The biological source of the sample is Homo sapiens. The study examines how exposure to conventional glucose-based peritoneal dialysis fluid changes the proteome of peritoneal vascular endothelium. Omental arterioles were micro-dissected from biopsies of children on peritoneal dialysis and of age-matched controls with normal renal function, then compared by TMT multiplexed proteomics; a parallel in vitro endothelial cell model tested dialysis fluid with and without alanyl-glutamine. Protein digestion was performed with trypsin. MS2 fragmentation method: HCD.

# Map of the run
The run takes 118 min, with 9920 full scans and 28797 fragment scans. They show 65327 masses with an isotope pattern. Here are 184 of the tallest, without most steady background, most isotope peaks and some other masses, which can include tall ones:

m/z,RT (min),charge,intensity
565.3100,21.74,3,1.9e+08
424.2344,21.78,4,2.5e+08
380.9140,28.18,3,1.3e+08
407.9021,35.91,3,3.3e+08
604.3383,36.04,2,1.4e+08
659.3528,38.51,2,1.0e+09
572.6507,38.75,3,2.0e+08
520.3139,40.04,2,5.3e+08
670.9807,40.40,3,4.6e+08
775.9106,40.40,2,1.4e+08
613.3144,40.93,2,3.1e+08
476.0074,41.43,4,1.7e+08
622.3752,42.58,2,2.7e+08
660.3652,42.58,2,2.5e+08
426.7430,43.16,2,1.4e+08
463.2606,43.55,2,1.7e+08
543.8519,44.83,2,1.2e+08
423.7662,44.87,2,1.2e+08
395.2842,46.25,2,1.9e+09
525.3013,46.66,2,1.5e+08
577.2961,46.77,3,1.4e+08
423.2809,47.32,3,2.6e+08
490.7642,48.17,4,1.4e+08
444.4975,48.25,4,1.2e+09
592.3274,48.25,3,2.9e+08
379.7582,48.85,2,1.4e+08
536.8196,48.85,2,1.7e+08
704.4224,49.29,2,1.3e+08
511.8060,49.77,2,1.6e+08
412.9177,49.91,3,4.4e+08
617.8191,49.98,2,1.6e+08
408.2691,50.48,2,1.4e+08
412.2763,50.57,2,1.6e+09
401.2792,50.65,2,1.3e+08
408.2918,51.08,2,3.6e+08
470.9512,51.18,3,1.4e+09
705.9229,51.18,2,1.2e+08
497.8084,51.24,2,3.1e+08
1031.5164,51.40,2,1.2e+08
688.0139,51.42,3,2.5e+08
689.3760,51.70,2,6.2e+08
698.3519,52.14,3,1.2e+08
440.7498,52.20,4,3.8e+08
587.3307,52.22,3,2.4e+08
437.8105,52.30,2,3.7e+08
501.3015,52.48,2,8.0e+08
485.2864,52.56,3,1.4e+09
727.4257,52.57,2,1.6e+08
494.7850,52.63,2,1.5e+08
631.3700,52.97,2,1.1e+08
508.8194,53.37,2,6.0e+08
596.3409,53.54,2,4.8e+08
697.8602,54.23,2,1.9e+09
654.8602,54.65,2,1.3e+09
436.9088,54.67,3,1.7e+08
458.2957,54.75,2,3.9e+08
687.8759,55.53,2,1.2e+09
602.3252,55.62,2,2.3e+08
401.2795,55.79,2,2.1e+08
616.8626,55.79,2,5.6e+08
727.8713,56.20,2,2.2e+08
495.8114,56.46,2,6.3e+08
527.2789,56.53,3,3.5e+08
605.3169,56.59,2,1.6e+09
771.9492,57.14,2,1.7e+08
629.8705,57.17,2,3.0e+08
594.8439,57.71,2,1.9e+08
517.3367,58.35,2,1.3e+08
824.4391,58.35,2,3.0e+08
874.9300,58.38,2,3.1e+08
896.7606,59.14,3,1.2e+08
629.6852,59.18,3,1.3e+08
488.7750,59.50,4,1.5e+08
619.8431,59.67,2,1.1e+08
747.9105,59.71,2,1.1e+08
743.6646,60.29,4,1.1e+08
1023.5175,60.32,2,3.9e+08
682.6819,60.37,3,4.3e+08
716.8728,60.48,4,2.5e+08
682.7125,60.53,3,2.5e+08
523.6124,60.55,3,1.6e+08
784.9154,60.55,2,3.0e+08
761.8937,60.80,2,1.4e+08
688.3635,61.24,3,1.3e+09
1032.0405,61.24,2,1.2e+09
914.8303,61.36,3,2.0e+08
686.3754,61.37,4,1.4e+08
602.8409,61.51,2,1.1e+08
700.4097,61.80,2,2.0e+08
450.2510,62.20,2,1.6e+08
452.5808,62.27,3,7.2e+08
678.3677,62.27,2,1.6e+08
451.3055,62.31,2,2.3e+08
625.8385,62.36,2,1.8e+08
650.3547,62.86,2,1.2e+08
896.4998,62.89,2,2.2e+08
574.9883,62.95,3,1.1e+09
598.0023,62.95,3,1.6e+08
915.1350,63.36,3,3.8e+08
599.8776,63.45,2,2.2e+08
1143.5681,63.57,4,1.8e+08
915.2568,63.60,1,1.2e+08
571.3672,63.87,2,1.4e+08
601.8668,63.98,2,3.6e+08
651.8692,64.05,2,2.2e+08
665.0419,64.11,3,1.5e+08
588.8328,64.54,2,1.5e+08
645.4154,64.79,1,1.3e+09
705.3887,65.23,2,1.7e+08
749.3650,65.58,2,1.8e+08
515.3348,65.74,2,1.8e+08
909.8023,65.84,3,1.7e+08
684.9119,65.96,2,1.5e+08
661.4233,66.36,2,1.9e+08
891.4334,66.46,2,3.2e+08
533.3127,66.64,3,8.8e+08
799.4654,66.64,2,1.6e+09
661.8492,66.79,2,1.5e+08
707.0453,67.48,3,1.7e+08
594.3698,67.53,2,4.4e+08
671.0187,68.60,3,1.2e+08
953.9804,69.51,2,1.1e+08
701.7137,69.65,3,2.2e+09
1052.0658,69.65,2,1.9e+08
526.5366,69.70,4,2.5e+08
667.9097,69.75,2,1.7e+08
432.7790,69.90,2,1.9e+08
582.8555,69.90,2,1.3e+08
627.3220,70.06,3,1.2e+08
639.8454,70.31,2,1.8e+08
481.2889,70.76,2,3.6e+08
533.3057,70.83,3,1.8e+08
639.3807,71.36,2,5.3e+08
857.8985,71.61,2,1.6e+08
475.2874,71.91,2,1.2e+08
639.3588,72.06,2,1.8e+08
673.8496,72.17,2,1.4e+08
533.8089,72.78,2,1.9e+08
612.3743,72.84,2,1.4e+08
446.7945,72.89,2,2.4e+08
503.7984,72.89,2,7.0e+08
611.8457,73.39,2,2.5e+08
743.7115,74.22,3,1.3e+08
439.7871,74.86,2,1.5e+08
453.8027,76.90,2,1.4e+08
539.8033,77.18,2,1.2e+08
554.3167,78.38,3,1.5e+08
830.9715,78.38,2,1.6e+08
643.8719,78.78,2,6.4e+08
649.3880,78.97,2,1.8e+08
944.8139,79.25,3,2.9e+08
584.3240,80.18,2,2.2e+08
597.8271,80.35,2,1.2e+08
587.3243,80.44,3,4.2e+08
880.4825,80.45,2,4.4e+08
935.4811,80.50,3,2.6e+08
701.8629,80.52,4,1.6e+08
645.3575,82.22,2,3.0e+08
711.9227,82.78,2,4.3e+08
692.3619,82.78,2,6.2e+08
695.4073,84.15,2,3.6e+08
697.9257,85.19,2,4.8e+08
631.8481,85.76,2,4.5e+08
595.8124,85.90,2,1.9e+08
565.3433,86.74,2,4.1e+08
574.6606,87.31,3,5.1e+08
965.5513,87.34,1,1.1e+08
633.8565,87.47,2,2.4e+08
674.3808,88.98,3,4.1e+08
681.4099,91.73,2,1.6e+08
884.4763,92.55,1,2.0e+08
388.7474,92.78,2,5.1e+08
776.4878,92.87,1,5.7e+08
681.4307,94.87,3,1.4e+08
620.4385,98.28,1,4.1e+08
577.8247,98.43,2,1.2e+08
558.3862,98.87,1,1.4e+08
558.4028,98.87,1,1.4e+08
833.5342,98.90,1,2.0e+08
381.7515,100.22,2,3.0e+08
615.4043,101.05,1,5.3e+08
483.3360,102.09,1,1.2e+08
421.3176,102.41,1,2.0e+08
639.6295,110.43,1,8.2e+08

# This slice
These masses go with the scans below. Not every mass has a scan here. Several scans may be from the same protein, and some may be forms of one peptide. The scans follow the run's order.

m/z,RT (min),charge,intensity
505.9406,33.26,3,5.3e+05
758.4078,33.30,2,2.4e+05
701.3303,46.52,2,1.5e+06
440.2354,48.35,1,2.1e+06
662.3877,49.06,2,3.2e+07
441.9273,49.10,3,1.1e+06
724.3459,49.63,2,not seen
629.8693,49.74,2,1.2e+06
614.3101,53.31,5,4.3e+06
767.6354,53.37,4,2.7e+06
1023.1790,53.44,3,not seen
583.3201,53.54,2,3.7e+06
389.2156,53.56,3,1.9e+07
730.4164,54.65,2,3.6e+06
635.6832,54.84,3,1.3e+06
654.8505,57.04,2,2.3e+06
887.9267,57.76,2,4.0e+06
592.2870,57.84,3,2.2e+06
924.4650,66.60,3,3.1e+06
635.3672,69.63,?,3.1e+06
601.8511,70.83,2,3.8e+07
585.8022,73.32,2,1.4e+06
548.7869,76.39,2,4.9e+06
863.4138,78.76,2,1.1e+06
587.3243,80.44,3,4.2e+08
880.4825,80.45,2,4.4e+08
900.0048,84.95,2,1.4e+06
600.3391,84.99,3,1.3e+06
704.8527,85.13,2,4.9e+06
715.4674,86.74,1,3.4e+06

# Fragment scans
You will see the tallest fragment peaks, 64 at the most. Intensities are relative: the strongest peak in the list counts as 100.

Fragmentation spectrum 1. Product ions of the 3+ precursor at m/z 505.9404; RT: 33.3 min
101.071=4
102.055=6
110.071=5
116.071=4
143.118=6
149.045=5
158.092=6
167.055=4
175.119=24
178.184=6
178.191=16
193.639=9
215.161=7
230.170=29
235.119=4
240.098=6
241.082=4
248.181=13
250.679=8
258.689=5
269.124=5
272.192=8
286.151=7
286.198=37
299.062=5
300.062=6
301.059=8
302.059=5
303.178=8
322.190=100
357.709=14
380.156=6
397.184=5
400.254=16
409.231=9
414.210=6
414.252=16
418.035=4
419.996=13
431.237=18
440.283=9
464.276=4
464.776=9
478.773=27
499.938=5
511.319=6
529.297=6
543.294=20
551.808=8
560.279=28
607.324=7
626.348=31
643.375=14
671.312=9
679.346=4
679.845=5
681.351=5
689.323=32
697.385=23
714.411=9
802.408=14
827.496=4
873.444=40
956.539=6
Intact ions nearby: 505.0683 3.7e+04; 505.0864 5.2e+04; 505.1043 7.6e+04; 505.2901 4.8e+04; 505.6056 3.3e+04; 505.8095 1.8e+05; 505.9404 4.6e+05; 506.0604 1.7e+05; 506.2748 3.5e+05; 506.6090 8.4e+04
Peak annotations:
y1 +R 175.12
y2 +Q 303.18
y3 +Q 431.24
y4 +E 560.28
y5 +E 689.32
y6 +L 802.41
y7 +A 873.44
b1++ +[TMT6plex]-R 193.64
b4 +AAD 643.38
b4++ 322.19
b5 +A 714.41
b5++ 357.71
b6 +L 827.50
b6++ 414.25
b7 +E 956.54
b7++ 478.77
b8++ +E 543.29
b9++ +Q 607.32
y1-NH3 158.09
y2-NH3 286.15
y3-NH3 414.21
y5-H2O 671.31
b2-NH3 440.28
b3-NH3 511.32
b4-NH3 626.35
b5-NH3 697.39
parent-H2O+++ 499.94
Imm-Q 101.07
Imm-E 102.06
whole tag 230.17
Sequence: [TMT6plex]-RAADALEEQQR
Match confidence: firm, 99%
Protein: Nuclear mitotic apparatus protein 1 (NUMA1, Q14980)

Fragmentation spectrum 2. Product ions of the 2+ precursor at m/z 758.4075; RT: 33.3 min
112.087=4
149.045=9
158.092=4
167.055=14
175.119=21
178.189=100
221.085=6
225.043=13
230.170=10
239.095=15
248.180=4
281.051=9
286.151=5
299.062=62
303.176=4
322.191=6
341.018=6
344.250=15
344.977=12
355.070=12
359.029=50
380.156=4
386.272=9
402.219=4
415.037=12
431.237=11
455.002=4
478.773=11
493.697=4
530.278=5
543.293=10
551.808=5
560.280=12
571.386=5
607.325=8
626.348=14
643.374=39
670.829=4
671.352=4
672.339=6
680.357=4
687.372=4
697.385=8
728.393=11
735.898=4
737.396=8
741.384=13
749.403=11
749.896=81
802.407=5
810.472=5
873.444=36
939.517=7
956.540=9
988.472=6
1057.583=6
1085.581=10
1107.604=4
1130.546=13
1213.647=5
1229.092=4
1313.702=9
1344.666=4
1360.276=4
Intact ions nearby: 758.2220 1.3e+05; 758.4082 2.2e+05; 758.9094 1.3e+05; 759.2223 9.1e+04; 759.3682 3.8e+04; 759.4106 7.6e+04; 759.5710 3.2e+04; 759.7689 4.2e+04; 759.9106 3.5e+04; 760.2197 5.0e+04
The same neutral mass as scan 1, at another charge and at about the same time. The peaks in common include scan 1's b8++, b9++, y1, y2, y3, y4, y6 and y7.
Peak annotations:
y1 +R 175.12
y2 +Q 303.18
y3 +Q 431.24
y4 +E 560.28
y6 +LE 802.41
y7 +A 873.44
y8 +D 988.47
y10 +AA 1130.55
b1 +[TMT6plex]-R 386.27
b4 +AAD 643.37
b7 +ALE 956.54
b7++ 478.77
b8 +E 1085.58
b8++ 543.29
b9 +Q 1213.65
b9++ 607.33
b10++ +Q 671.35
y1-NH3 158.09
y2-NH3 286.15
b4-NH3 626.35
b5-NH3 697.39
b6-NH3 810.47
b7-NH3 939.52
a8 1057.58
parent-H2O++ 749.40
parent-NH3++ 749.90
Imm-R-NH3 112.09
whole tag 230.17
Sequence: [TMT6plex]-RAADALEEQQR
Match confidence: firm, 99%
Protein: Nuclear mitotic apparatus protein 1 (NUMA1, Q14980)

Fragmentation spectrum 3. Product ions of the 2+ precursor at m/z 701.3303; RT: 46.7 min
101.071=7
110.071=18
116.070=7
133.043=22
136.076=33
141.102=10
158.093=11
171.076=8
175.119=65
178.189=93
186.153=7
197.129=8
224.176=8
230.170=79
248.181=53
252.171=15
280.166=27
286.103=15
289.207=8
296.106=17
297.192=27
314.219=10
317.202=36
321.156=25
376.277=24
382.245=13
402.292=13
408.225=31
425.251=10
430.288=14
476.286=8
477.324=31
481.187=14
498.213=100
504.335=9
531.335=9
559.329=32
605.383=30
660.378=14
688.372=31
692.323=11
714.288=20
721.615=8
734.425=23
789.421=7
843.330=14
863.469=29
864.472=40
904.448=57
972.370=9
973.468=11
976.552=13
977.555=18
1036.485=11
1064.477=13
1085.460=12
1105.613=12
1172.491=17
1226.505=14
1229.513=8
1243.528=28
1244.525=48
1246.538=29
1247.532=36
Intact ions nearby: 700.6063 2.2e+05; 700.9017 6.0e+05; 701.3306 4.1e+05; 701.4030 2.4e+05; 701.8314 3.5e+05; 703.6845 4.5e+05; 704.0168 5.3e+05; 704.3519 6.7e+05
Peak annotations:
y1 +R 175.12
y3 +C[Carbamidomethyl]Y 498.21
y5 +TD 714.29
y6 +E 843.33
y7 +E 972.37
y8 +L 1085.46
b1 +[TMT6plex]-S 317.20
b2 +L 430.29
b3 +E 559.33
b4 +E 688.37
b5 +T 789.42
b6 +D 904.45
b7 +C[Carbamidomethyl] 1064.48
y1-NH3 158.09
y2-NH3 321.16
y3-NH3 481.19
a1 289.21
a2 402.29
a3 531.34
a4 660.38
a7 1036.49
parent-H2O++ 692.32
Imm-C(cam) 133.04
Imm-Y 136.08
whole tag 230.17
Sequence: [TMT6plex]-SLEETDC[Carbamidomethyl]YR
Match confidence: firm, 99%
Protein: Integrin alpha-7 (ITGA7, Q13683)

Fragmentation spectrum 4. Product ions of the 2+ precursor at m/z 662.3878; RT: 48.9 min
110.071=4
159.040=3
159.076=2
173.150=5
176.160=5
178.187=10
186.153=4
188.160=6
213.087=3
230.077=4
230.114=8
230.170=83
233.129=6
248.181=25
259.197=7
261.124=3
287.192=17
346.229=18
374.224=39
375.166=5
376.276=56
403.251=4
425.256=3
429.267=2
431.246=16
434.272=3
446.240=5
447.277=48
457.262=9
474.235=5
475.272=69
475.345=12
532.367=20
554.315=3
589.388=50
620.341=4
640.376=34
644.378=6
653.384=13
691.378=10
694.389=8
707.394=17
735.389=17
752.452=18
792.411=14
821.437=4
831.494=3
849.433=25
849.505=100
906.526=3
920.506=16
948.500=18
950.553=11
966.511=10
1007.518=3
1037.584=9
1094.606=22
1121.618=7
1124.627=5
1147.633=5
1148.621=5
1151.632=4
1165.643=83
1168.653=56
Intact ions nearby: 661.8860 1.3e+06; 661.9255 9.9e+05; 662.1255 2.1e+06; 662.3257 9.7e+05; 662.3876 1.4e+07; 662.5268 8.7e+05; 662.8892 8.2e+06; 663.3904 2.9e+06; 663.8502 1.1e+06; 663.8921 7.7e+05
Peak annotations:
y1 +K[TMT6plex] 376.28
y2 +V 475.35
y3 +G 532.37
y4 +G 589.39
y5 +Y 752.45
y6 +P 849.51
y6++ 425.26
y7 +T 950.55
y8 +S 1037.58
b1 +[TMT6plex]-G 287.19
b2 +S 374.22
b3 +T 475.27
b5 +PY 735.39
b6 +G 792.41
b7 +G 849.43
b8 +V 948.50
b3-H2O 457.26
b4-H2O 554.32
a1 259.20
a2 346.23
a3 447.28
a5 707.39
a7 821.44
a8 920.51
parent-H2O++ 653.38
int. PY-CO 233.13
int. PY 261.12
int. PYGG 375.17
int. PYGGV 474.24
whole tag 230.17
Sequence: [TMT6plex]-GSTPYGGVK[TMT6plex]
Match confidence: firm, 99%
Protein: Acetyl-CoA acetyltransferase, mitochondrial (ACAT1, P24752)

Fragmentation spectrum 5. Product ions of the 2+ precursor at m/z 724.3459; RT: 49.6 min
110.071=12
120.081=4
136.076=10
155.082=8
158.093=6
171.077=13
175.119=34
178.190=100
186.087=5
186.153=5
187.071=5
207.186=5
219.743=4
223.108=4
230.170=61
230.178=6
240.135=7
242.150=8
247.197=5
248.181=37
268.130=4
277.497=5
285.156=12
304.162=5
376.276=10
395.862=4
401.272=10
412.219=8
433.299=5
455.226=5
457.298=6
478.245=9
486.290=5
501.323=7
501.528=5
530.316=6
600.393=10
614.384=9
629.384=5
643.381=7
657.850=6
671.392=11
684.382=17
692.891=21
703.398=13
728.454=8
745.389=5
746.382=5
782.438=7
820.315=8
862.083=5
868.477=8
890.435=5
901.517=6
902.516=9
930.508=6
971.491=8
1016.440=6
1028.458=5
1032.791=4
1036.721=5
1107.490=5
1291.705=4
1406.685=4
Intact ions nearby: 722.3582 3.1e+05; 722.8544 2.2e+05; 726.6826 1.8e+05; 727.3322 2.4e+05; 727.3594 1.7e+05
Peak annotations: -
Sequence: not identified

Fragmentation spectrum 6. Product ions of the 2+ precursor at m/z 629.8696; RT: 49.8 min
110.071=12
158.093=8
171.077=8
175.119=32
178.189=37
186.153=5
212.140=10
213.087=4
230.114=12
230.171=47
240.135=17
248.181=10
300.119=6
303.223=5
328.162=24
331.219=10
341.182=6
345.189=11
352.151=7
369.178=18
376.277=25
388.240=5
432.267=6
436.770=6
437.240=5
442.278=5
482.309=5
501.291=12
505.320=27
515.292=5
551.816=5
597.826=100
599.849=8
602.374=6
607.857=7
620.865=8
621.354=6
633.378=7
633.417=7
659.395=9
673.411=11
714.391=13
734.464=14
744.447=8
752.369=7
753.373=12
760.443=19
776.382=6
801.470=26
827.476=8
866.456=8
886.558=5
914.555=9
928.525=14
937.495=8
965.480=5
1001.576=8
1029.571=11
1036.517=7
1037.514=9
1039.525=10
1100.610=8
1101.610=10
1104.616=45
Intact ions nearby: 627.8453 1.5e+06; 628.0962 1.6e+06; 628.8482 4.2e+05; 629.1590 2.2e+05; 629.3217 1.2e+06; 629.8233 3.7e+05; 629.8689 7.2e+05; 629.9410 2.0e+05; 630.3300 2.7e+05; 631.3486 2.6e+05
Peak annotations:
y1 +R 175.12
y3 +P[Oxidation]G 345.19
y5 +GL 515.29
y8 +GAA 714.39
y9 +I 827.48
y10 +T 928.53
b1 +[TMT6plex]-T 331.22
b2 +T 432.27
b4 +IG 602.37
b5 +A 673.41
b6 +A 744.45
b7 +G 801.47
b8 +L 914.56
y1-NH3 158.09
y3-NH3 328.16
a1 303.22
a8 886.56
parent-H2O++ 620.87
parent-NH3++ 621.35
int. GLP[Oxidation]G 341.18
whole tag 230.17
Sequence: [TMT6plex]-TTIGAAGLP[Oxidation]GR
Match confidence: fair, 75%
Runners-up: another sequence or form [speculative, 25%]
Protein: Collagen alpha-6(IV) chain (COL4A6, Q14031), if the peptide is right

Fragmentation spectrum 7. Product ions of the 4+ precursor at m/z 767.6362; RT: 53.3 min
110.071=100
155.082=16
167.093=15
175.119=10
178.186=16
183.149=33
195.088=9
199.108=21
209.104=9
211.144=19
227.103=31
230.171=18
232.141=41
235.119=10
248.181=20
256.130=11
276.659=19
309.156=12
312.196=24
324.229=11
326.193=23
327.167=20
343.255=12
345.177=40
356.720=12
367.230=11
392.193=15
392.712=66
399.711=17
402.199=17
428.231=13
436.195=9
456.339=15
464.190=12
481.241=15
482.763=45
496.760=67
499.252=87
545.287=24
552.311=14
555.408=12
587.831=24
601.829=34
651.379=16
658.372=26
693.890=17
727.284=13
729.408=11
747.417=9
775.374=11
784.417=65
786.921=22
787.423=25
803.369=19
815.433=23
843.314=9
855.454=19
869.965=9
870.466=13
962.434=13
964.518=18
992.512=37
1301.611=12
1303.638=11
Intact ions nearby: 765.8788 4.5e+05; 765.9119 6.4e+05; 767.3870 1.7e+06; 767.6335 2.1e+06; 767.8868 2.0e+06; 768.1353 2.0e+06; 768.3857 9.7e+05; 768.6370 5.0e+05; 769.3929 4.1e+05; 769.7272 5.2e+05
Peak annotations:
y4 345.18
y5 +G 402.20
y6 +P 499.25
y11 962.43
y14 +PEL 1301.61
b5 784.42
b5++ 392.71
b6 +A 855.45
b6++ 428.23
b7 +H 992.51
b7++ 496.76
b8++ +P 545.29
b9++ +I 601.83
b10++ +L 658.37
b11++ +A 693.89
b12++ +A 729.41
b13++ +D 786.92
b14++ +G 815.43
y4-H2O 327.17
y6-H2O 481.24
b4-H2O 651.38
b4-H2O++ 326.19
a7 964.52
int. GP 155.08
int. GH-CO 167.09
int. PI-CO 183.15
int. GH 195.09
int. PE-CO 199.11
int. AH 209.10
int. PI 211.14
int. PE 227.10
int. HP 235.12
int. PGT 256.13
int. PGPG 309.16
int. PIL 324.23
Imm-H 110.07
whole tag 230.17
b13++ M+1 787.42
Sequence: [TMT6plex]-REGPDAHPILAADGHPELGPDGHPGPGTA
Match confidence: firm, 99%
Protein: Integrin alpha-7 (ITGA7, Q13683)

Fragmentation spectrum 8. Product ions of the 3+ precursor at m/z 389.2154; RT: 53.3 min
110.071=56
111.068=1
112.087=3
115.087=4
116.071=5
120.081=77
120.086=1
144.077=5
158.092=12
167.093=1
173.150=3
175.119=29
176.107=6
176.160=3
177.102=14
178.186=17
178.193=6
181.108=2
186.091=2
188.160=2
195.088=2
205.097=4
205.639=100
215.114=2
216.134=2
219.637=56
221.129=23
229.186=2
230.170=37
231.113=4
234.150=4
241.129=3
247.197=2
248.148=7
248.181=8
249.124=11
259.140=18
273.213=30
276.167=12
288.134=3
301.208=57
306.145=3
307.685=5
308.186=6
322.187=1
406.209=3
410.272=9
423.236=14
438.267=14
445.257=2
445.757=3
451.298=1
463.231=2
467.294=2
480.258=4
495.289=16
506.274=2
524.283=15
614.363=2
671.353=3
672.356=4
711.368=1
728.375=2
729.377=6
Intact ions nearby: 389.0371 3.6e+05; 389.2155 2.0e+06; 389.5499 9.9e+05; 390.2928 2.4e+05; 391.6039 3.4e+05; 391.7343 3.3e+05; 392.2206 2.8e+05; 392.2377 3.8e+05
Peak annotations:
y1 +R 175.12
y2 +T 276.17
y3 +F 423.24
y4 +T 524.28
y5 +F 671.35
y6 +G 728.38
b1 +[TMT6plex]-A 301.21
b2 +H 438.27
b2++ 219.64
b3 +G 495.29
b3++ 248.15
y1-NH3 158.09
y2-NH3 259.14
y3-NH3 406.21
y4-H2O 506.27
a1 273.21
a2 410.27
a3 467.29
int. HG-CO 167.09
int. GF-CO 177.10
int. HG 195.09
int. GF 205.10
int. FT-CO 221.13
int. FT-H2O 231.11
int. FT 249.12
int. GFT-H2O 288.13
int. GFT 306.15
Imm-H 110.07
Imm-R-NH3 112.09
Imm-F 120.08
whole tag 230.17
Sequence: [TMT6plex]-AHGFTFTR
Match confidence: firm, 99%
Protein: Pyruvate dehydrogenase E1 component subunit alpha, somatic form, mitochondrial (PDHA1, P08559)

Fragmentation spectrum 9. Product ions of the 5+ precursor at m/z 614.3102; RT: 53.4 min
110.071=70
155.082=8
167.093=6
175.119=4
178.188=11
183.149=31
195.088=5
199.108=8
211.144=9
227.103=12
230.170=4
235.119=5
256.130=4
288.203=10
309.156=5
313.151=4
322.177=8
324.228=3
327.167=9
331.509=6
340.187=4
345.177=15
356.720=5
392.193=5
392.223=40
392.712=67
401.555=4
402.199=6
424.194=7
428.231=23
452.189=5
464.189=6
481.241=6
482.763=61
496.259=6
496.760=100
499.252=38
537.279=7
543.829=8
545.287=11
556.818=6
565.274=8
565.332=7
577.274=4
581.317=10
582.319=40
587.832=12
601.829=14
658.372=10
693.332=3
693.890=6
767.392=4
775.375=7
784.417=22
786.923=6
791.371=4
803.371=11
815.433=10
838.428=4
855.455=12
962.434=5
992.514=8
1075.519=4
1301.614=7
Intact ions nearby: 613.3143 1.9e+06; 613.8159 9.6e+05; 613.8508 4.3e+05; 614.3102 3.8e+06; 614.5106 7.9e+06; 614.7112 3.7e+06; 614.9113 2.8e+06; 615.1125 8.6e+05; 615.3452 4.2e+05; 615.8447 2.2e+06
The same neutral mass as scan 7, in a different charge state and at about the same time. Recurring here: scan 7's b11++, b13++, b14++, y4, y5, y6, y11 and y14.
Peak annotations:
y4 345.18
y5 +G 402.20
y6 +P 499.25
y8 +GH 693.33
y11 +GPD 962.43
y12 +L 1075.52
y14 +PE 1301.61
b5 784.42
b5++ 392.71
b6 +A 855.46
b6++ 428.23
b7 +H 992.51
b7++ 496.76
b7+++ 331.51
b8++ +P 545.29
b9++ +I 601.83
b9+++ 401.56
b10++ +L 658.37
b11++ +A 693.89
b13++ +AD 786.92
b14++ +G 815.43
y4-H2O 327.17
y6-H2O 481.24
b5-NH3 767.39
b6-NH3 838.43
int. GP 155.08
int. GH-CO 167.09
int. PI-CO 183.15
int. GH 195.09
int. PE-CO 199.11
int. PI 211.14
int. PE 227.10
int. HP 235.12
int. PGT 256.13
int. PGPG 309.16
int. GPGT 313.15
int. PEL-H2O 322.18
int. PIL 324.23
int. PEL 340.19
Imm-H 110.07
whole tag 230.17
Sequence: [TMT6plex]-REGPDAHPILAADGHPELGPDGHPGPGTA
Match confidence: firm, 99%
Protein: Integrin alpha-7 (ITGA7, Q13683)

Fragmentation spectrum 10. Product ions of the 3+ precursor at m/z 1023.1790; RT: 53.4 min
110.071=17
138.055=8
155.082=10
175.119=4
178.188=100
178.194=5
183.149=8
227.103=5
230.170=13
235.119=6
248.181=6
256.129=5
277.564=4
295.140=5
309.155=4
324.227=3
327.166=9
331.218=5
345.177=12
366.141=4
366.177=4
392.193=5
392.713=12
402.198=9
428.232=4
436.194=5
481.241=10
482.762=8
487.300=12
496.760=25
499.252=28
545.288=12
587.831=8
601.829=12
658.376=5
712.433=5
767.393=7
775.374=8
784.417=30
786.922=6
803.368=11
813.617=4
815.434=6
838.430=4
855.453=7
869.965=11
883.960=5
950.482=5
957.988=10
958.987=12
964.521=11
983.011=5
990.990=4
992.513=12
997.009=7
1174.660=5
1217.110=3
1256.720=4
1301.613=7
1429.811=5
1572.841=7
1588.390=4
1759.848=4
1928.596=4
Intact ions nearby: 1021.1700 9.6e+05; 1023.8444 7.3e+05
Same neutral mass as scan 7, in a different charge state and at about the same time. The peaks in common include that scan's b9++, b10++, b13++, b14++, y4, y5, y6 and y14.
Peak annotations:
y4 345.18
y5 +G 402.20
y6 +P 499.25
y14 1301.61
b5 784.42
b5++ 392.71
b6 +A 855.45
b6++ 428.23
b7 +H 992.51
b7++ 496.76
b8++ +P 545.29
b9++ +I 601.83
b10++ +L 658.38
b13 +AAD 1572.84
b13++ 786.92
b14++ +G 815.43
b15++ +H 883.96
b17++ +PE 997.01
y4-H2O 327.17
y6-H2O 481.24
b5-NH3 767.39
b6-NH3 838.43
a7 964.52
int. GP 155.08
int. PE 227.10
int. HP 235.12
int. PGT 256.13
int. PGPG 309.16
int. PIL 324.23
Imm-H 110.07
whole tag 230.17
Sequence: [TMT6plex]-REGPDAHPILAADGHPELGPDGHPGPGTA
Match confidence: good, 90%
Protein: Integrin alpha-7 (ITGA7, Q13683)

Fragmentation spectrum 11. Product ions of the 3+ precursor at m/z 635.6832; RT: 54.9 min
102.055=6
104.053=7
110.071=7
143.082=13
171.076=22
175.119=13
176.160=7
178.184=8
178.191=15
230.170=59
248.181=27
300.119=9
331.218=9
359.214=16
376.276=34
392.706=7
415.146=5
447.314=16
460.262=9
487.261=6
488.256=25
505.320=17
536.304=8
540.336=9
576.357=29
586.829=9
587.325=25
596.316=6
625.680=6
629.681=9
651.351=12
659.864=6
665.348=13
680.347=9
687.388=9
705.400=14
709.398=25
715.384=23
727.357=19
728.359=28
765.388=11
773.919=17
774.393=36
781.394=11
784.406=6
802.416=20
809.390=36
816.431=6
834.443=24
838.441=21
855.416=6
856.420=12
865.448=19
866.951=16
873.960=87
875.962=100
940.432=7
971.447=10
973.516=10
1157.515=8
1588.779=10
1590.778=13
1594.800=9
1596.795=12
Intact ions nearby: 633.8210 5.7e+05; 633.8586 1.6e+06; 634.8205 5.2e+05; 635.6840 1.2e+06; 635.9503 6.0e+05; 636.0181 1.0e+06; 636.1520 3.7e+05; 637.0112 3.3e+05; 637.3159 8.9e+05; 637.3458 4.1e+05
Peak annotations:
y1 +K[TMT6plex] 376.28
y2 +E 505.32
y3 +A 576.36
y4 +E 705.40
y5 +E 834.44
y9++ 659.86
y10++ +V 709.40
y11++ +E 773.92
b1 +[TMT6plex]-E 359.21
b2 +E 488.26
b3 +V 587.33
b4 +Q 715.38
b5 +S 802.42
b7++ +LR 536.30
b9++ +EE 665.35
b11++ +AE 765.39
y4-H2O 687.39
y5-H2O 816.43
y6-NH3 973.52
y6-NH3++ 487.26
y8-H2O++ 586.83
y9-NH3++ 651.35
b5-H2O 784.41
a1 331.22
a2 460.26
parent-H2O+++ 629.68
Imm-E 102.06
whole tag 230.17
Sequence: [TMT6plex]-EEVQSLREEAEK[TMT6plex]
Match confidence: firm, 99%
Protein: Nuclear mitotic apparatus protein 1 (NUMA1, Q14980)

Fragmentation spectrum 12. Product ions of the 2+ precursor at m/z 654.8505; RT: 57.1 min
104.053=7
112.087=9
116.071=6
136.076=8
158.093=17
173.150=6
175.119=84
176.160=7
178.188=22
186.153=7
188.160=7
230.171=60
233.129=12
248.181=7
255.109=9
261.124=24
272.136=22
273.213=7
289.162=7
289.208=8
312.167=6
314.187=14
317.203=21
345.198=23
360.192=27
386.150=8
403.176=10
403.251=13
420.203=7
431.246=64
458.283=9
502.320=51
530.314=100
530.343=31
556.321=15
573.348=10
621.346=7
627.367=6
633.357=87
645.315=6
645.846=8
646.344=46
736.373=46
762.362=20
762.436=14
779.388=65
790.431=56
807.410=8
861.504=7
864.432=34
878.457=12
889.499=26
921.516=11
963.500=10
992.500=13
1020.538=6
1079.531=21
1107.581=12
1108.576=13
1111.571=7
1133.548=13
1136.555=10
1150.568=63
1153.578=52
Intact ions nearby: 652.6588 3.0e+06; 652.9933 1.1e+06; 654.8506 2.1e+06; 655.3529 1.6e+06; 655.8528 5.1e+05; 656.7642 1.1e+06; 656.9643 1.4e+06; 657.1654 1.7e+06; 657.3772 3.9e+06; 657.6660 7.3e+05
Peak annotations:
y1 +R 175.12
y2 +N 289.16
y3 +M 420.20
y6 +PYV 779.39
y7 +V 878.46
y8 +N 992.50
b1 +[TMT6plex]-S 317.20
b2 +N 431.25
b3 +V 530.31
b4 +P 627.37
b5 +Y 790.43
b6 +V 889.50
b7 +M 1020.54
y1-NH3 158.09
y2-NH3 272.14
y3-NH3 403.18
y6-NH3 762.36
a1 289.21
a2 403.25
a3 502.32
a5 762.44
a6 861.50
parent-H2O++ 645.85
parent-NH3++ 646.34
int. PY-CO 233.13
int. PY 261.12
int. VPY 360.19
Imm-M 104.05
Imm-R-NH3 112.09
Imm-Y 136.08
whole tag 230.17
Sequence: [TMT6plex]-SNVPYVMNR
Match confidence: firm, 99%
Protein: Acetyl-CoA acetyltransferase, mitochondrial (ACAT1, P24752)

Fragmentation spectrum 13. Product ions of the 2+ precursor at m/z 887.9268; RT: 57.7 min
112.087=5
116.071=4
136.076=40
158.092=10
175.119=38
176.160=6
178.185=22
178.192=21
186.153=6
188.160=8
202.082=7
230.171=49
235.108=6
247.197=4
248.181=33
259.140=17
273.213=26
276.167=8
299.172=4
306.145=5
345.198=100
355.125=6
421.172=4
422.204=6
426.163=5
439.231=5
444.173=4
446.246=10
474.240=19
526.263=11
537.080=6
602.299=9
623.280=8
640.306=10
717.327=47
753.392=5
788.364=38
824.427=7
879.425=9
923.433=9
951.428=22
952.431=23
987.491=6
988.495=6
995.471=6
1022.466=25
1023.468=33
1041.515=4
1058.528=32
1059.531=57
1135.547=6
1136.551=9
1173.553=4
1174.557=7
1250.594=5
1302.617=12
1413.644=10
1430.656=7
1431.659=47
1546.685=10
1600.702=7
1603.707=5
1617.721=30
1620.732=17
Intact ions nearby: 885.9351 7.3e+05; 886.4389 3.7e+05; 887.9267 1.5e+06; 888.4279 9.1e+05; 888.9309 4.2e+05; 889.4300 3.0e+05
Peak annotations:
y1 +R 175.12
y2 +T 276.17
y3 +Y 439.23
y4 +S 526.26
y5 +N 640.31
y6 +I 753.39
y7 +A 824.43
y8 +Y 987.49
y9 +A 1058.53
y10 +D 1173.55
y12 +EQ 1430.66
b1 +[TMT6plex]-N[Deamidated] 345.20
b2 +E 474.24
b3 +Q 602.30
b4 +D 717.33
b5 +A 788.36
b6 +Y 951.43
b7 +A 1022.47
b8 +I 1135.55
y1-NH3 158.09
y2-NH3 259.14
y3-NH3 422.20
y5-NH3 623.28
a2 446.25
a6 923.43
int. NS 202.08
int. AY 235.11
int. AIN 299.17
int. AYA 306.15
int. DAYA 421.17
int. EQDA 444.17
Imm-R-NH3 112.09
Imm-Y 136.08
whole tag 230.17
b6 M+1 952.43
y8 M+1 988.50
Sequence: [TMT6plex]-N[Deamidated]EQDAYAINSYTR
Match confidence: firm, 99%
Protein: Acetyl-CoA acetyltransferase, mitochondrial (ACAT1, P24752)

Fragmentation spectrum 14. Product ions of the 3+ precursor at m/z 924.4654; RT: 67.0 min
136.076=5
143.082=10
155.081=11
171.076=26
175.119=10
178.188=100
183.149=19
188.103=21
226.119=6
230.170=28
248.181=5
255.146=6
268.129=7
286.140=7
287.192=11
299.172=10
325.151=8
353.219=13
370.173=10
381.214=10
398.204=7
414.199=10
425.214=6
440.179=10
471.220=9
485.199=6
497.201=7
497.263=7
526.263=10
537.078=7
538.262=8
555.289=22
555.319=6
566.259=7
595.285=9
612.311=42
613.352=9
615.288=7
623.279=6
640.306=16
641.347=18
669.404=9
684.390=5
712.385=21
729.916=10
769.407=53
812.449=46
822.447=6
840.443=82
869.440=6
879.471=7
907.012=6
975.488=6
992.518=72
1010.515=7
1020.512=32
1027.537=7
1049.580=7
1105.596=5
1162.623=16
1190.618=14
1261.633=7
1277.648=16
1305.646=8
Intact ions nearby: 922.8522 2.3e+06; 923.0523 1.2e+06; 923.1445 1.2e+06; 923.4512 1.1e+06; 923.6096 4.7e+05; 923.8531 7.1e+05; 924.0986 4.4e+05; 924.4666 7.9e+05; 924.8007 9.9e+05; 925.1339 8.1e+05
Peak annotations: -
Sequence: unidentified

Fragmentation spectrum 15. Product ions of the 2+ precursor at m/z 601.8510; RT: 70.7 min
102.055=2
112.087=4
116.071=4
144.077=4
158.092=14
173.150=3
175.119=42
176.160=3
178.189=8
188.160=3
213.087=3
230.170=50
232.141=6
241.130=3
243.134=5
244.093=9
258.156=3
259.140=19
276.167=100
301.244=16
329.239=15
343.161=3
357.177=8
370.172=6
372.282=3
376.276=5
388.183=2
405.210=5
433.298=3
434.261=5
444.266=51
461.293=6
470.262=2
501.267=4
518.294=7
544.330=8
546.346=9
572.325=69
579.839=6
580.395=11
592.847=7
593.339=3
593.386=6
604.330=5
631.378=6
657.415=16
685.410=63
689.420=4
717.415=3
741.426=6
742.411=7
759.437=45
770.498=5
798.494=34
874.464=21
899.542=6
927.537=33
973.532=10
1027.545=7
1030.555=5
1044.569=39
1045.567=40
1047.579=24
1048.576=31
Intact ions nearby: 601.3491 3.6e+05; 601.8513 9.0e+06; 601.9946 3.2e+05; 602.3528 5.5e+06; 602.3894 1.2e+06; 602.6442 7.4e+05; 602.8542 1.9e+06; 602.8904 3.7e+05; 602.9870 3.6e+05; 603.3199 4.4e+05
Peak annotations:
y1 +R 175.12
y2 +T 276.17
y3 +E 405.21
y4 +L 518.29
y5 +I 631.38
y6 +Q 759.44
y7 +D 874.46
b1 +[TMT6plex]-V 329.24
b2 +D 444.27
b3 +Q 572.33
b4 +I 685.41
b5 +L 798.49
b6 +E 927.54
y1-NH3 158.09
y2-H2O 258.16
y2-NH3 259.14
y3-NH3 388.18
y4-NH3 501.27
y6-H2O 741.43
y6-NH3 742.41
a1 301.24
a3 544.33
a4 657.42
a5 770.50
a6 899.54
parent-H2O++ 592.85
parent-NH3++ 593.34
int. LE 243.13
int. DQ 244.09
int. DQI 357.18
int. DQIL 470.26
Imm-E 102.06
Imm-R-NH3 112.09
whole tag 230.17
Sequence: [TMT6plex]-VDQILETR
Match confidence: firm, 99%
Protein: Integrin alpha-7 (ITGA7, Q13683)

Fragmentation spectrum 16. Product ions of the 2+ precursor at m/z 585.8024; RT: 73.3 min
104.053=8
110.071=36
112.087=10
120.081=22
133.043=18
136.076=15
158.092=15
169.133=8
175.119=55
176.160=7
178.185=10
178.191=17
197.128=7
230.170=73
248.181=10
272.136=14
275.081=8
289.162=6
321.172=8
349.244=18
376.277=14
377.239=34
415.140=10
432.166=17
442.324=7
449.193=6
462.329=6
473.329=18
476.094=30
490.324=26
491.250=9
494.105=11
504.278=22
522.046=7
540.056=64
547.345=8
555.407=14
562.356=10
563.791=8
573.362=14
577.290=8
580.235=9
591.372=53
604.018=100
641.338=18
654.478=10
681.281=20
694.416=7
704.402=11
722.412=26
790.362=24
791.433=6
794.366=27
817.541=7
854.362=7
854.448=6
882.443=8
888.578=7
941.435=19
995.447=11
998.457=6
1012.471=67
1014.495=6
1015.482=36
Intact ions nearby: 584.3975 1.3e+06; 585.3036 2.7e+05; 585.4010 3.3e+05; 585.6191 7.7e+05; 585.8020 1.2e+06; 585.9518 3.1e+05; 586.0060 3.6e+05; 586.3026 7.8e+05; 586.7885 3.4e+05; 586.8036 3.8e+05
Peak annotations:
y1 +R 175.12
y2 +N 289.16
y3 +C[Carbamidomethyl] 449.19
y4 +M 580.24
y5 +T 681.28
y6 +L 794.37
b1 +[TMT6plex]-F 377.24
b2 +L 490.32
b3 +T 591.37
b4 +M 722.41
b5 +C[Carbamidomethyl] 882.44
y1-NH3 158.09
y2-NH3 272.14
y3-NH3 432.17
b3-H2O 573.36
b4-H2O 704.40
a1 349.24
a2 462.33
a4 694.42
a5 854.45
parent-NH3++ 577.29
Imm-M 104.05
Imm-R-NH3 112.09
Imm-F 120.08
Imm-C(cam) 133.04
whole tag 230.17
Sequence: [TMT6plex]-FLTMC[Carbamidomethyl]NR
Match confidence: firm, 99%
Protein: FAS-associated factor 1 (FAF1, Q9UNN5)

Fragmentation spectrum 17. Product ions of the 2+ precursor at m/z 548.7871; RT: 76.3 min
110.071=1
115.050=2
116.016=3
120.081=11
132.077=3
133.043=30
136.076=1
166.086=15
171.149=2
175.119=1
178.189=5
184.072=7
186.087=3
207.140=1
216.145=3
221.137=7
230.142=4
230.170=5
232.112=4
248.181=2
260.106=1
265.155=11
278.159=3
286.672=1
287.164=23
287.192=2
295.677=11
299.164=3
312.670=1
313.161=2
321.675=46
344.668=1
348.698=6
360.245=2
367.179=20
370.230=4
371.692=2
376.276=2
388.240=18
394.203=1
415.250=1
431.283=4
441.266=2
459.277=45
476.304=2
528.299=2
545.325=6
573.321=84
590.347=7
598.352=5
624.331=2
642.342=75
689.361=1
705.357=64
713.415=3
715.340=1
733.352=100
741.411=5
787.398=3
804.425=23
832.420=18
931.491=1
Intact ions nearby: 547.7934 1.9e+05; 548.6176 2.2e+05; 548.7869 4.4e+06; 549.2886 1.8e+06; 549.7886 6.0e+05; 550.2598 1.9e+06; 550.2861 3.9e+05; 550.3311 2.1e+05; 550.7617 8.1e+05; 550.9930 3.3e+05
Peak annotations:
y1 +F 166.09
y2 +V 265.16
b1 +[TMT6plex]-G 287.19
b2 +T 388.24
b3 +A 459.28
b4 +N 573.32
b5 +C[Carbamidomethyl] 733.35
b6 +V 832.42
b7 +V 931.49
b2-H2O 370.23
b3-H2O 441.27
b5-H2O 715.34
a2 360.25
a3 431.28
a4 545.33
a5 705.36
a6 804.43
int. AN 186.09
int. C[Carbamidomethyl]V-CO 232.11
int. C[Carbamidomethyl]V 260.11
Imm-F 120.08
Imm-C(cam) 133.04
whole tag 230.17
Sequence: [TMT6plex]-GTANC[Carbamidomethyl]VVF
Match confidence: firm, 99%
Protein: Integrin alpha-7 (ITGA7, Q13683)

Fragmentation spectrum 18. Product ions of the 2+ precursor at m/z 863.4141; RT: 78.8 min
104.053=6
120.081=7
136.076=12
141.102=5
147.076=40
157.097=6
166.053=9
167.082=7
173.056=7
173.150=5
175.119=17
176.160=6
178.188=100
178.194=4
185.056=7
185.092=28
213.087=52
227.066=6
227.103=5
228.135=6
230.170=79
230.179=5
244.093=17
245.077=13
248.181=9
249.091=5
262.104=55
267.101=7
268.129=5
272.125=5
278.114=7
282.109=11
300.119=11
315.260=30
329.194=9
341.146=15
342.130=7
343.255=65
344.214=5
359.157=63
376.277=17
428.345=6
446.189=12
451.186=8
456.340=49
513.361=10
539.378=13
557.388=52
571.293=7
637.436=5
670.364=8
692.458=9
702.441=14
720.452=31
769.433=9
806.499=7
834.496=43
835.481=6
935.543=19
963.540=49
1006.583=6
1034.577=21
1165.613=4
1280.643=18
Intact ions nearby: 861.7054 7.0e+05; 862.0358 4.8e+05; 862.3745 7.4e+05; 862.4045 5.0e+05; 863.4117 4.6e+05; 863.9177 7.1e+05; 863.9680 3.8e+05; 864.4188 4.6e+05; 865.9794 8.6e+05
Peak annotations:
y1 +Q 147.08
y2 +D 262.10
y3 +P 359.16
y4 +S 446.19
b1 +[TMT6plex]-I 343.26
b2 +I 456.34
b3 +T 557.39
b4 +Y 720.45
b5 +N 834.50
b6 +E 963.54
b7 +A 1034.58
b8 +M 1165.61
b9 +D 1280.64
y2-H2O 244.09
y2-NH3 245.08
y3-H2O 341.15
y3-NH3 342.13
b3-H2O 539.38
b4-H2O 702.44
a1 315.26
a2 428.35
a4 692.46
a5 806.50
a6 935.54
a7 1006.58
int. SP-CO 157.10
int. SP-H2O 167.08
int. SP 185.09
int. PD 213.09
int. YN 278.11
int. DSP-H2O 282.11
int. DSP 300.12
Imm-M 104.05
Imm-Y 136.08
whole tag 230.17
Sequence: [TMT6plex]-IITYNEAMDSPDQ
Match confidence: firm, 99%
Protein: FMR1-interacting protein NUFIP2 (NUFIP2, Q7Z417)

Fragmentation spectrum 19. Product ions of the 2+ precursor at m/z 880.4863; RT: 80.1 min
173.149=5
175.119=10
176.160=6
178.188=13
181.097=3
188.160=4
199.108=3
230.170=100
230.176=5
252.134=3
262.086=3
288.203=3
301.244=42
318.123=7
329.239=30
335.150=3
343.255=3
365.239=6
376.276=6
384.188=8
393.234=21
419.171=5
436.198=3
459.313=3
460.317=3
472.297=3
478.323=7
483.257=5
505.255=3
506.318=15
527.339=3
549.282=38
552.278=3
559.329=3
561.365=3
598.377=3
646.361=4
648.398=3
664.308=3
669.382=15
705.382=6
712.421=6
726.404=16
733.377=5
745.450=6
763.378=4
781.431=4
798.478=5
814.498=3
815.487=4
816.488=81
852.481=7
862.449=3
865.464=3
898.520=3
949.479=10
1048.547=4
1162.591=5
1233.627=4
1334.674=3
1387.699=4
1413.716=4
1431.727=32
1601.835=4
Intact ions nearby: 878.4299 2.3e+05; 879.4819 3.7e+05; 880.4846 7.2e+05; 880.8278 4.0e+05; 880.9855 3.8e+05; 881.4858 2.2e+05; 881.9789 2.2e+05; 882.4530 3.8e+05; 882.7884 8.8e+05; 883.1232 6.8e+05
Peak annotations:
y1 +R 175.12
y2 +C[Carbamidomethyl] 335.15
y3 +T 436.20
y4 +L 549.28
y5 +D 664.31
y6 +V 763.38
y7 +V 862.45
y8 +S 949.48
y9 +V 1048.55
y10 +N 1162.59
y11 +A 1233.63
y12 +T 1334.67
y13 +P 1431.73
b1 +[TMT6plex]-V 329.24
b3 +PT 527.34
b4 +A 598.38
b5 +N 712.42
b7 +VS 898.52
y2-NH3 318.12
y3-NH3 419.17
y13-H2O 1413.72
a1 301.24
int. PTAN 384.19
int. PTANV 483.26
whole tag 230.17
Sequence: [TMT6plex]-VPTANVSVVDLTC[Carbamidomethyl]R
Match confidence: firm, 99%
Protein: Glyceraldehyde-3-phosphate dehydrogenase (GAPDH, P04406)

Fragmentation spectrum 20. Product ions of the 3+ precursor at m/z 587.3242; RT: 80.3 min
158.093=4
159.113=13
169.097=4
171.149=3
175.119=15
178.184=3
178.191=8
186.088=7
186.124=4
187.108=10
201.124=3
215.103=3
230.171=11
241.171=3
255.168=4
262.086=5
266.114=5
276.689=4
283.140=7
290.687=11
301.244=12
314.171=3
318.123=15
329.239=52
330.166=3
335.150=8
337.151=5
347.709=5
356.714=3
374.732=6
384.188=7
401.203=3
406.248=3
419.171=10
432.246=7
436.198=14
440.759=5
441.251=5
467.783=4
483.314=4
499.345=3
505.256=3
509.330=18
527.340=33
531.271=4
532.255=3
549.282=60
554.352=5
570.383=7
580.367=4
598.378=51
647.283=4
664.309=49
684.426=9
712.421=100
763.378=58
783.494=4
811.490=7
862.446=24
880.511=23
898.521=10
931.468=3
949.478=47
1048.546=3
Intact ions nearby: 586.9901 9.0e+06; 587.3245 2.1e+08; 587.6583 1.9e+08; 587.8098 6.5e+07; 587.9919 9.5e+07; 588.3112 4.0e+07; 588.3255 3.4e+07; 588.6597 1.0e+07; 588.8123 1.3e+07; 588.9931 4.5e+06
The same neutral mass as scan 19, in a different charge state and at about the same time. Recurring here: that scan's y2, y3, y4, y5, y6, y7, y8 and y9.
Peak annotations:
y1 +R 175.12
y2 +C[Carbamidomethyl] 335.15
y3 +T 436.20
y4 +L 549.28
y5 +D 664.31
y6 +V 763.38
y7 +V 862.45
y8 +S 949.48
y9 +V 1048.55
b1 +[TMT6plex]-V 329.24
b3 +PT 527.34
b4 +A 598.38
b5 +N 712.42
b6 +V 811.49
b7 +S 898.52
y1-NH3 158.09
y2-NH3 318.12
y3-NH3 419.17
y4-H2O 531.27
y4-NH3 532.26
y5-NH3 647.28
y8-H2O 931.47
b3-H2O 509.33
b4-H2O 580.37
b7-H2O 880.51
a1 301.24
a3 499.35
a4 570.38
a5 684.43
a6 783.49
int. VS-CO 159.11
int. VS-H2O 169.10
int. AN 186.09
int. VS 187.11
int. VD 215.10
int. TC[Carbamidomethyl] 262.09
int. VVD 314.17
int. DLT 330.17
int. PTAN 384.19
int. SVVD 401.20
whole tag 230.17
Sequence: [TMT6plex]-VPTANVSVVDLTC[Carbamidomethyl]R
Match confidence: firm, 99%
Protein: Glyceraldehyde-3-phosphate dehydrogenase (GAPDH, P04406)

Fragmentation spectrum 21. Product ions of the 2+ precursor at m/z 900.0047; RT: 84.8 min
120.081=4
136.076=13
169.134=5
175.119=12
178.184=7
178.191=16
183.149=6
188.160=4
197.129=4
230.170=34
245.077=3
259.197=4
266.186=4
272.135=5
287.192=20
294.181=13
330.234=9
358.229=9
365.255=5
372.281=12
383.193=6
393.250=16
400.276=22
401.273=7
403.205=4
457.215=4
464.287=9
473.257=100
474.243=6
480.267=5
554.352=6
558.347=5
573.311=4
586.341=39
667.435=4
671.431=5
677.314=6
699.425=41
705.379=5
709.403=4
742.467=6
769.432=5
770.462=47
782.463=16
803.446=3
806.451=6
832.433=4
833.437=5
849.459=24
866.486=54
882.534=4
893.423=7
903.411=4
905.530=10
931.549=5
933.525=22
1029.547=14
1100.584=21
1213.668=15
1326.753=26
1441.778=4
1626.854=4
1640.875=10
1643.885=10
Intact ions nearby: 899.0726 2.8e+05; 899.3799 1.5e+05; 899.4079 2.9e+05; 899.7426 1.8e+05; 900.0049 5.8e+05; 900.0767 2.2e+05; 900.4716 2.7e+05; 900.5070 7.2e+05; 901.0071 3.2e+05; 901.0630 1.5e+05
Peak annotations:
y1 +R 175.12
y4 +GGN 403.21
y5 +A 474.24
y6 +V 573.31
y8 +PV 769.43
y9 +P 866.49
y10 +Y 1029.55
y11 +A 1100.58
y12 +L 1213.67
y13 +I 1326.75
y14 +D 1441.78
b1 +[TMT6plex]-G 287.19
b2 +A 358.23
b3 +D 473.26
b4 +I 586.34
b5 +L 699.43
b6 +A 770.46
b7 +Y 933.53
y2-NH3 272.14
y5-NH3 457.22
y9-NH3 849.46
a1 259.20
a2 330.23
a4 558.35
a5 671.43
a6 742.47
a7 905.53
int. PV-CO 169.13
int. PV 197.13
int. PPV 294.18
int. PPVV 393.25
int. PPVVA 464.29
Imm-Y 136.08
whole tag 230.17
Sequence: [TMT6plex]-GADILAYPPVVAGGNR
Match confidence: firm, 99%
Protein: Xaa-Pro aminopeptidase 3 (XPNPEP3, Q9NQH7)

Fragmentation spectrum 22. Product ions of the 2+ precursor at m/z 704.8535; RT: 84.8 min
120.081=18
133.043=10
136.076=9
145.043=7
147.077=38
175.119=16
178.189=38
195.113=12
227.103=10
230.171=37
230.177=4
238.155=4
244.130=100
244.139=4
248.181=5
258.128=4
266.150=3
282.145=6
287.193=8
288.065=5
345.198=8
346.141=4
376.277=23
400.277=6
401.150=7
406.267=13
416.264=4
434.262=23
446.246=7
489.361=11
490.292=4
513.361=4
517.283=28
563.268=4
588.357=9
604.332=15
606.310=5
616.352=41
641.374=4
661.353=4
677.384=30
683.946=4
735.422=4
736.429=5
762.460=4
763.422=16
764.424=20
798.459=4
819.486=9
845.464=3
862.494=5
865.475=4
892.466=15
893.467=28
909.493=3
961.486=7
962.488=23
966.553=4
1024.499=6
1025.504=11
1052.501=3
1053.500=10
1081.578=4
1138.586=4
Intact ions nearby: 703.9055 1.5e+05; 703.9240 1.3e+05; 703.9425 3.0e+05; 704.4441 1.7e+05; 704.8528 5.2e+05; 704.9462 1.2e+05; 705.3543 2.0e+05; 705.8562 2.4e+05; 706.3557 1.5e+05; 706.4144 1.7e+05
Peak annotations:
y1 +Q 147.08
y2 +P 244.13
b1 +[TMT6plex]-D 345.20
b2 +T 446.25
b3 +A 517.28
b4 +V 616.35
b5 +F 763.42
b6 +E 892.47
b7 +C[Carbamidomethyl] 1052.50
y2-NH3 227.10
a4 588.36
a5 735.42
a7 1024.50
Imm-F 120.08
Imm-C(cam) 133.04
whole tag 230.17
Sequence: [TMT6plex]-DTAVFEC[Carbamidomethyl]LPQ
Match confidence: firm, 99%
Protein: Beta-2-glycoprotein 1 (APOH, P02749)

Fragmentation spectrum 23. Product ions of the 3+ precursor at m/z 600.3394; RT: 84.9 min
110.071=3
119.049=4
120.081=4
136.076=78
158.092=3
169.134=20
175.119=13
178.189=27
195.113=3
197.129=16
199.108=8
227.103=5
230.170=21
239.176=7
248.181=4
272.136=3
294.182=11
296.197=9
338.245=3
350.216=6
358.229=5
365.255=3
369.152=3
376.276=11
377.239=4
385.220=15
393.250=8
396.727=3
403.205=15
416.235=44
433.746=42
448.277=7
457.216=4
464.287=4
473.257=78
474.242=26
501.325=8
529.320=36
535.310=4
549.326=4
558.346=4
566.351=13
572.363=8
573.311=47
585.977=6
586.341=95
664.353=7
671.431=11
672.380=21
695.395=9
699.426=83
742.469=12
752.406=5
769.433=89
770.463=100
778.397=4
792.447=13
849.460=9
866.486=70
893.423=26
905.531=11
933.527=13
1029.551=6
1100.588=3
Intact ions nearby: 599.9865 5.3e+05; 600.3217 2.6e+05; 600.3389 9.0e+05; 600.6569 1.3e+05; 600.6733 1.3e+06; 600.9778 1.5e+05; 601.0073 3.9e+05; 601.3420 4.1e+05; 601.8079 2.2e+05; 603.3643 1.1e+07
The same neutral mass as scan 21, at another charge and at about the same time. Shared peaks include scan 21's y1, y4, y5, y6, y8, y9, y10 and y11.
Peak annotations:
y1 +R 175.12
y4 +GGN 403.21
y5 +A 474.24
y6 +V 573.31
y7 +V 672.38
y8 +P 769.43
y8++ 385.22
y9 +P 866.49
y9++ 433.75
y10 +Y 1029.55
y11 +A 1100.59
b2 +[TMT6plex]-GA 358.23
b3 +D 473.26
b4 +I 586.34
b5 +L 699.43
b6 +A 770.46
b7 +Y 933.53
y1-NH3 158.09
y2-NH3 272.14
y5-NH3 457.22
y8-NH3 752.41
y9-NH3 849.46
a4 558.35
a5 671.43
a6 742.47
a7 905.53
int. PV-CO 169.13
int. PP 195.11
int. PV 197.13
int. PPV 294.18
int. PVV 296.20
int. PPVV 393.25
int. PPVVA 464.29
Imm-Y 136.08
whole tag 230.17
Sequence: [TMT6plex]-GADILAYPPVVAGGNR
Match confidence: firm, 99%
Protein: Xaa-Pro aminopeptidase 3 (XPNPEP3, Q9NQH7)

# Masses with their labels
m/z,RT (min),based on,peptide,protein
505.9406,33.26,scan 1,[TMT6plex]-RAADALEEQQR,NUMA1
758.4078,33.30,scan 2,[TMT6plex]-RAADALEEQQR,NUMA1
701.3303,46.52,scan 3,[TMT6plex]-SLEETDC[Carbamidomethyl]YR,ITGA7
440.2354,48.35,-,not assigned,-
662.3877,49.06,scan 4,[TMT6plex]-GSTPYGGVK[TMT6plex],ACAT1
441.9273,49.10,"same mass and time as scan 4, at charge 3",[TMT6plex]-GSTPYGGVK[TMT6plex],ACAT1
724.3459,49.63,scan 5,not assigned,-
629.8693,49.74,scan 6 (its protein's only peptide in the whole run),[TMT6plex]-TTIGAAGLP[Oxidation]GR (uncertain),"COL4A6, if the peptide is right (rests on one peptide)"
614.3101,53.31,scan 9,[TMT6plex]-REGPDAHPILAADGHPELGPDGHPGPGTA,ITGA7
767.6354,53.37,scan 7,[TMT6plex]-REGPDAHPILAADGHPELGPDGHPGPGTA,ITGA7
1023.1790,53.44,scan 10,[TMT6plex]-REGPDAHPILAADGHPELGPDGHPGPGTA,ITGA7
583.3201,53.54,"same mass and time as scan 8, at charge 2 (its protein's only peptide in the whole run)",[TMT6plex]-AHGFTFTR,PDHA1 (rests on one peptide)
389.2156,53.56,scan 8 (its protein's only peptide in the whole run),[TMT6plex]-AHGFTFTR,PDHA1 (rests on one peptide)
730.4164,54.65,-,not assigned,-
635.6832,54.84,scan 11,[TMT6plex]-EEVQSLREEAEK[TMT6plex],NUMA1
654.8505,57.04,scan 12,[TMT6plex]-SNVPYVMNR,ACAT1
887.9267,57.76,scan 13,[TMT6plex]-N[Deamidated]EQDAYAINSYTR,ACAT1
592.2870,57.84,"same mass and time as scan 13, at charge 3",[TMT6plex]-N[Deamidated]EQDAYAINSYTR,ACAT1
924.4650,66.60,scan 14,not assigned,-
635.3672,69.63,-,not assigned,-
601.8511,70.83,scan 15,[TMT6plex]-VDQILETR,ITGA7
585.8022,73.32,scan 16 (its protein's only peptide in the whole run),[TMT6plex]-FLTMC[Carbamidomethyl]NR,FAF1 (rests on one peptide)
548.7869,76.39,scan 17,[TMT6plex]-GTANC[Carbamidomethyl]VVF,ITGA7
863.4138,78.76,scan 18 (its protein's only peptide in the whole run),[TMT6plex]-IITYNEAMDSPDQ,NUFIP2 (rests on one peptide)
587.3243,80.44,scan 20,[TMT6plex]-VPTANVSVVDLTC[Carbamidomethyl]R,GAPDH
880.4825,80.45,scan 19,[TMT6plex]-VPTANVSVVDLTC[Carbamidomethyl]R,GAPDH
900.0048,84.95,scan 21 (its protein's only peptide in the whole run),[TMT6plex]-GADILAYPPVVAGGNR,XPNPEP3 (rests on one peptide)
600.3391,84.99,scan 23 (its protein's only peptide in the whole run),[TMT6plex]-GADILAYPPVVAGGNR,XPNPEP3 (rests on one peptide)
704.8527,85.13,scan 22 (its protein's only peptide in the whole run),[TMT6plex]-DTAVFEC[Carbamidomethyl]LPQ,APOH (rests on one peptide)
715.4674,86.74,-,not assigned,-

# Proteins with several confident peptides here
- Scans 1, 2 and 11: 2 peptides of Nuclear mitotic apparatus protein 1 (NUMA1, Q14980). These scans cover residues 724-734 and 1292-1303 of its 2115 residues.
- Scans 3, 7, 9, 10, 15 and 17: 4 peptides of Integrin alpha-7 (ITGA7, Q13683). These scans cover residues 97-105, 150-157, 997-1004 and 1153-1181 of its 1181 residues.
- Scans 4, 12 and 13: 3 peptides of Acetyl-CoA acetyltransferase, mitochondrial (ACAT1, P24752). These scans cover residues 157-174 and 209-221 of its 427 residues.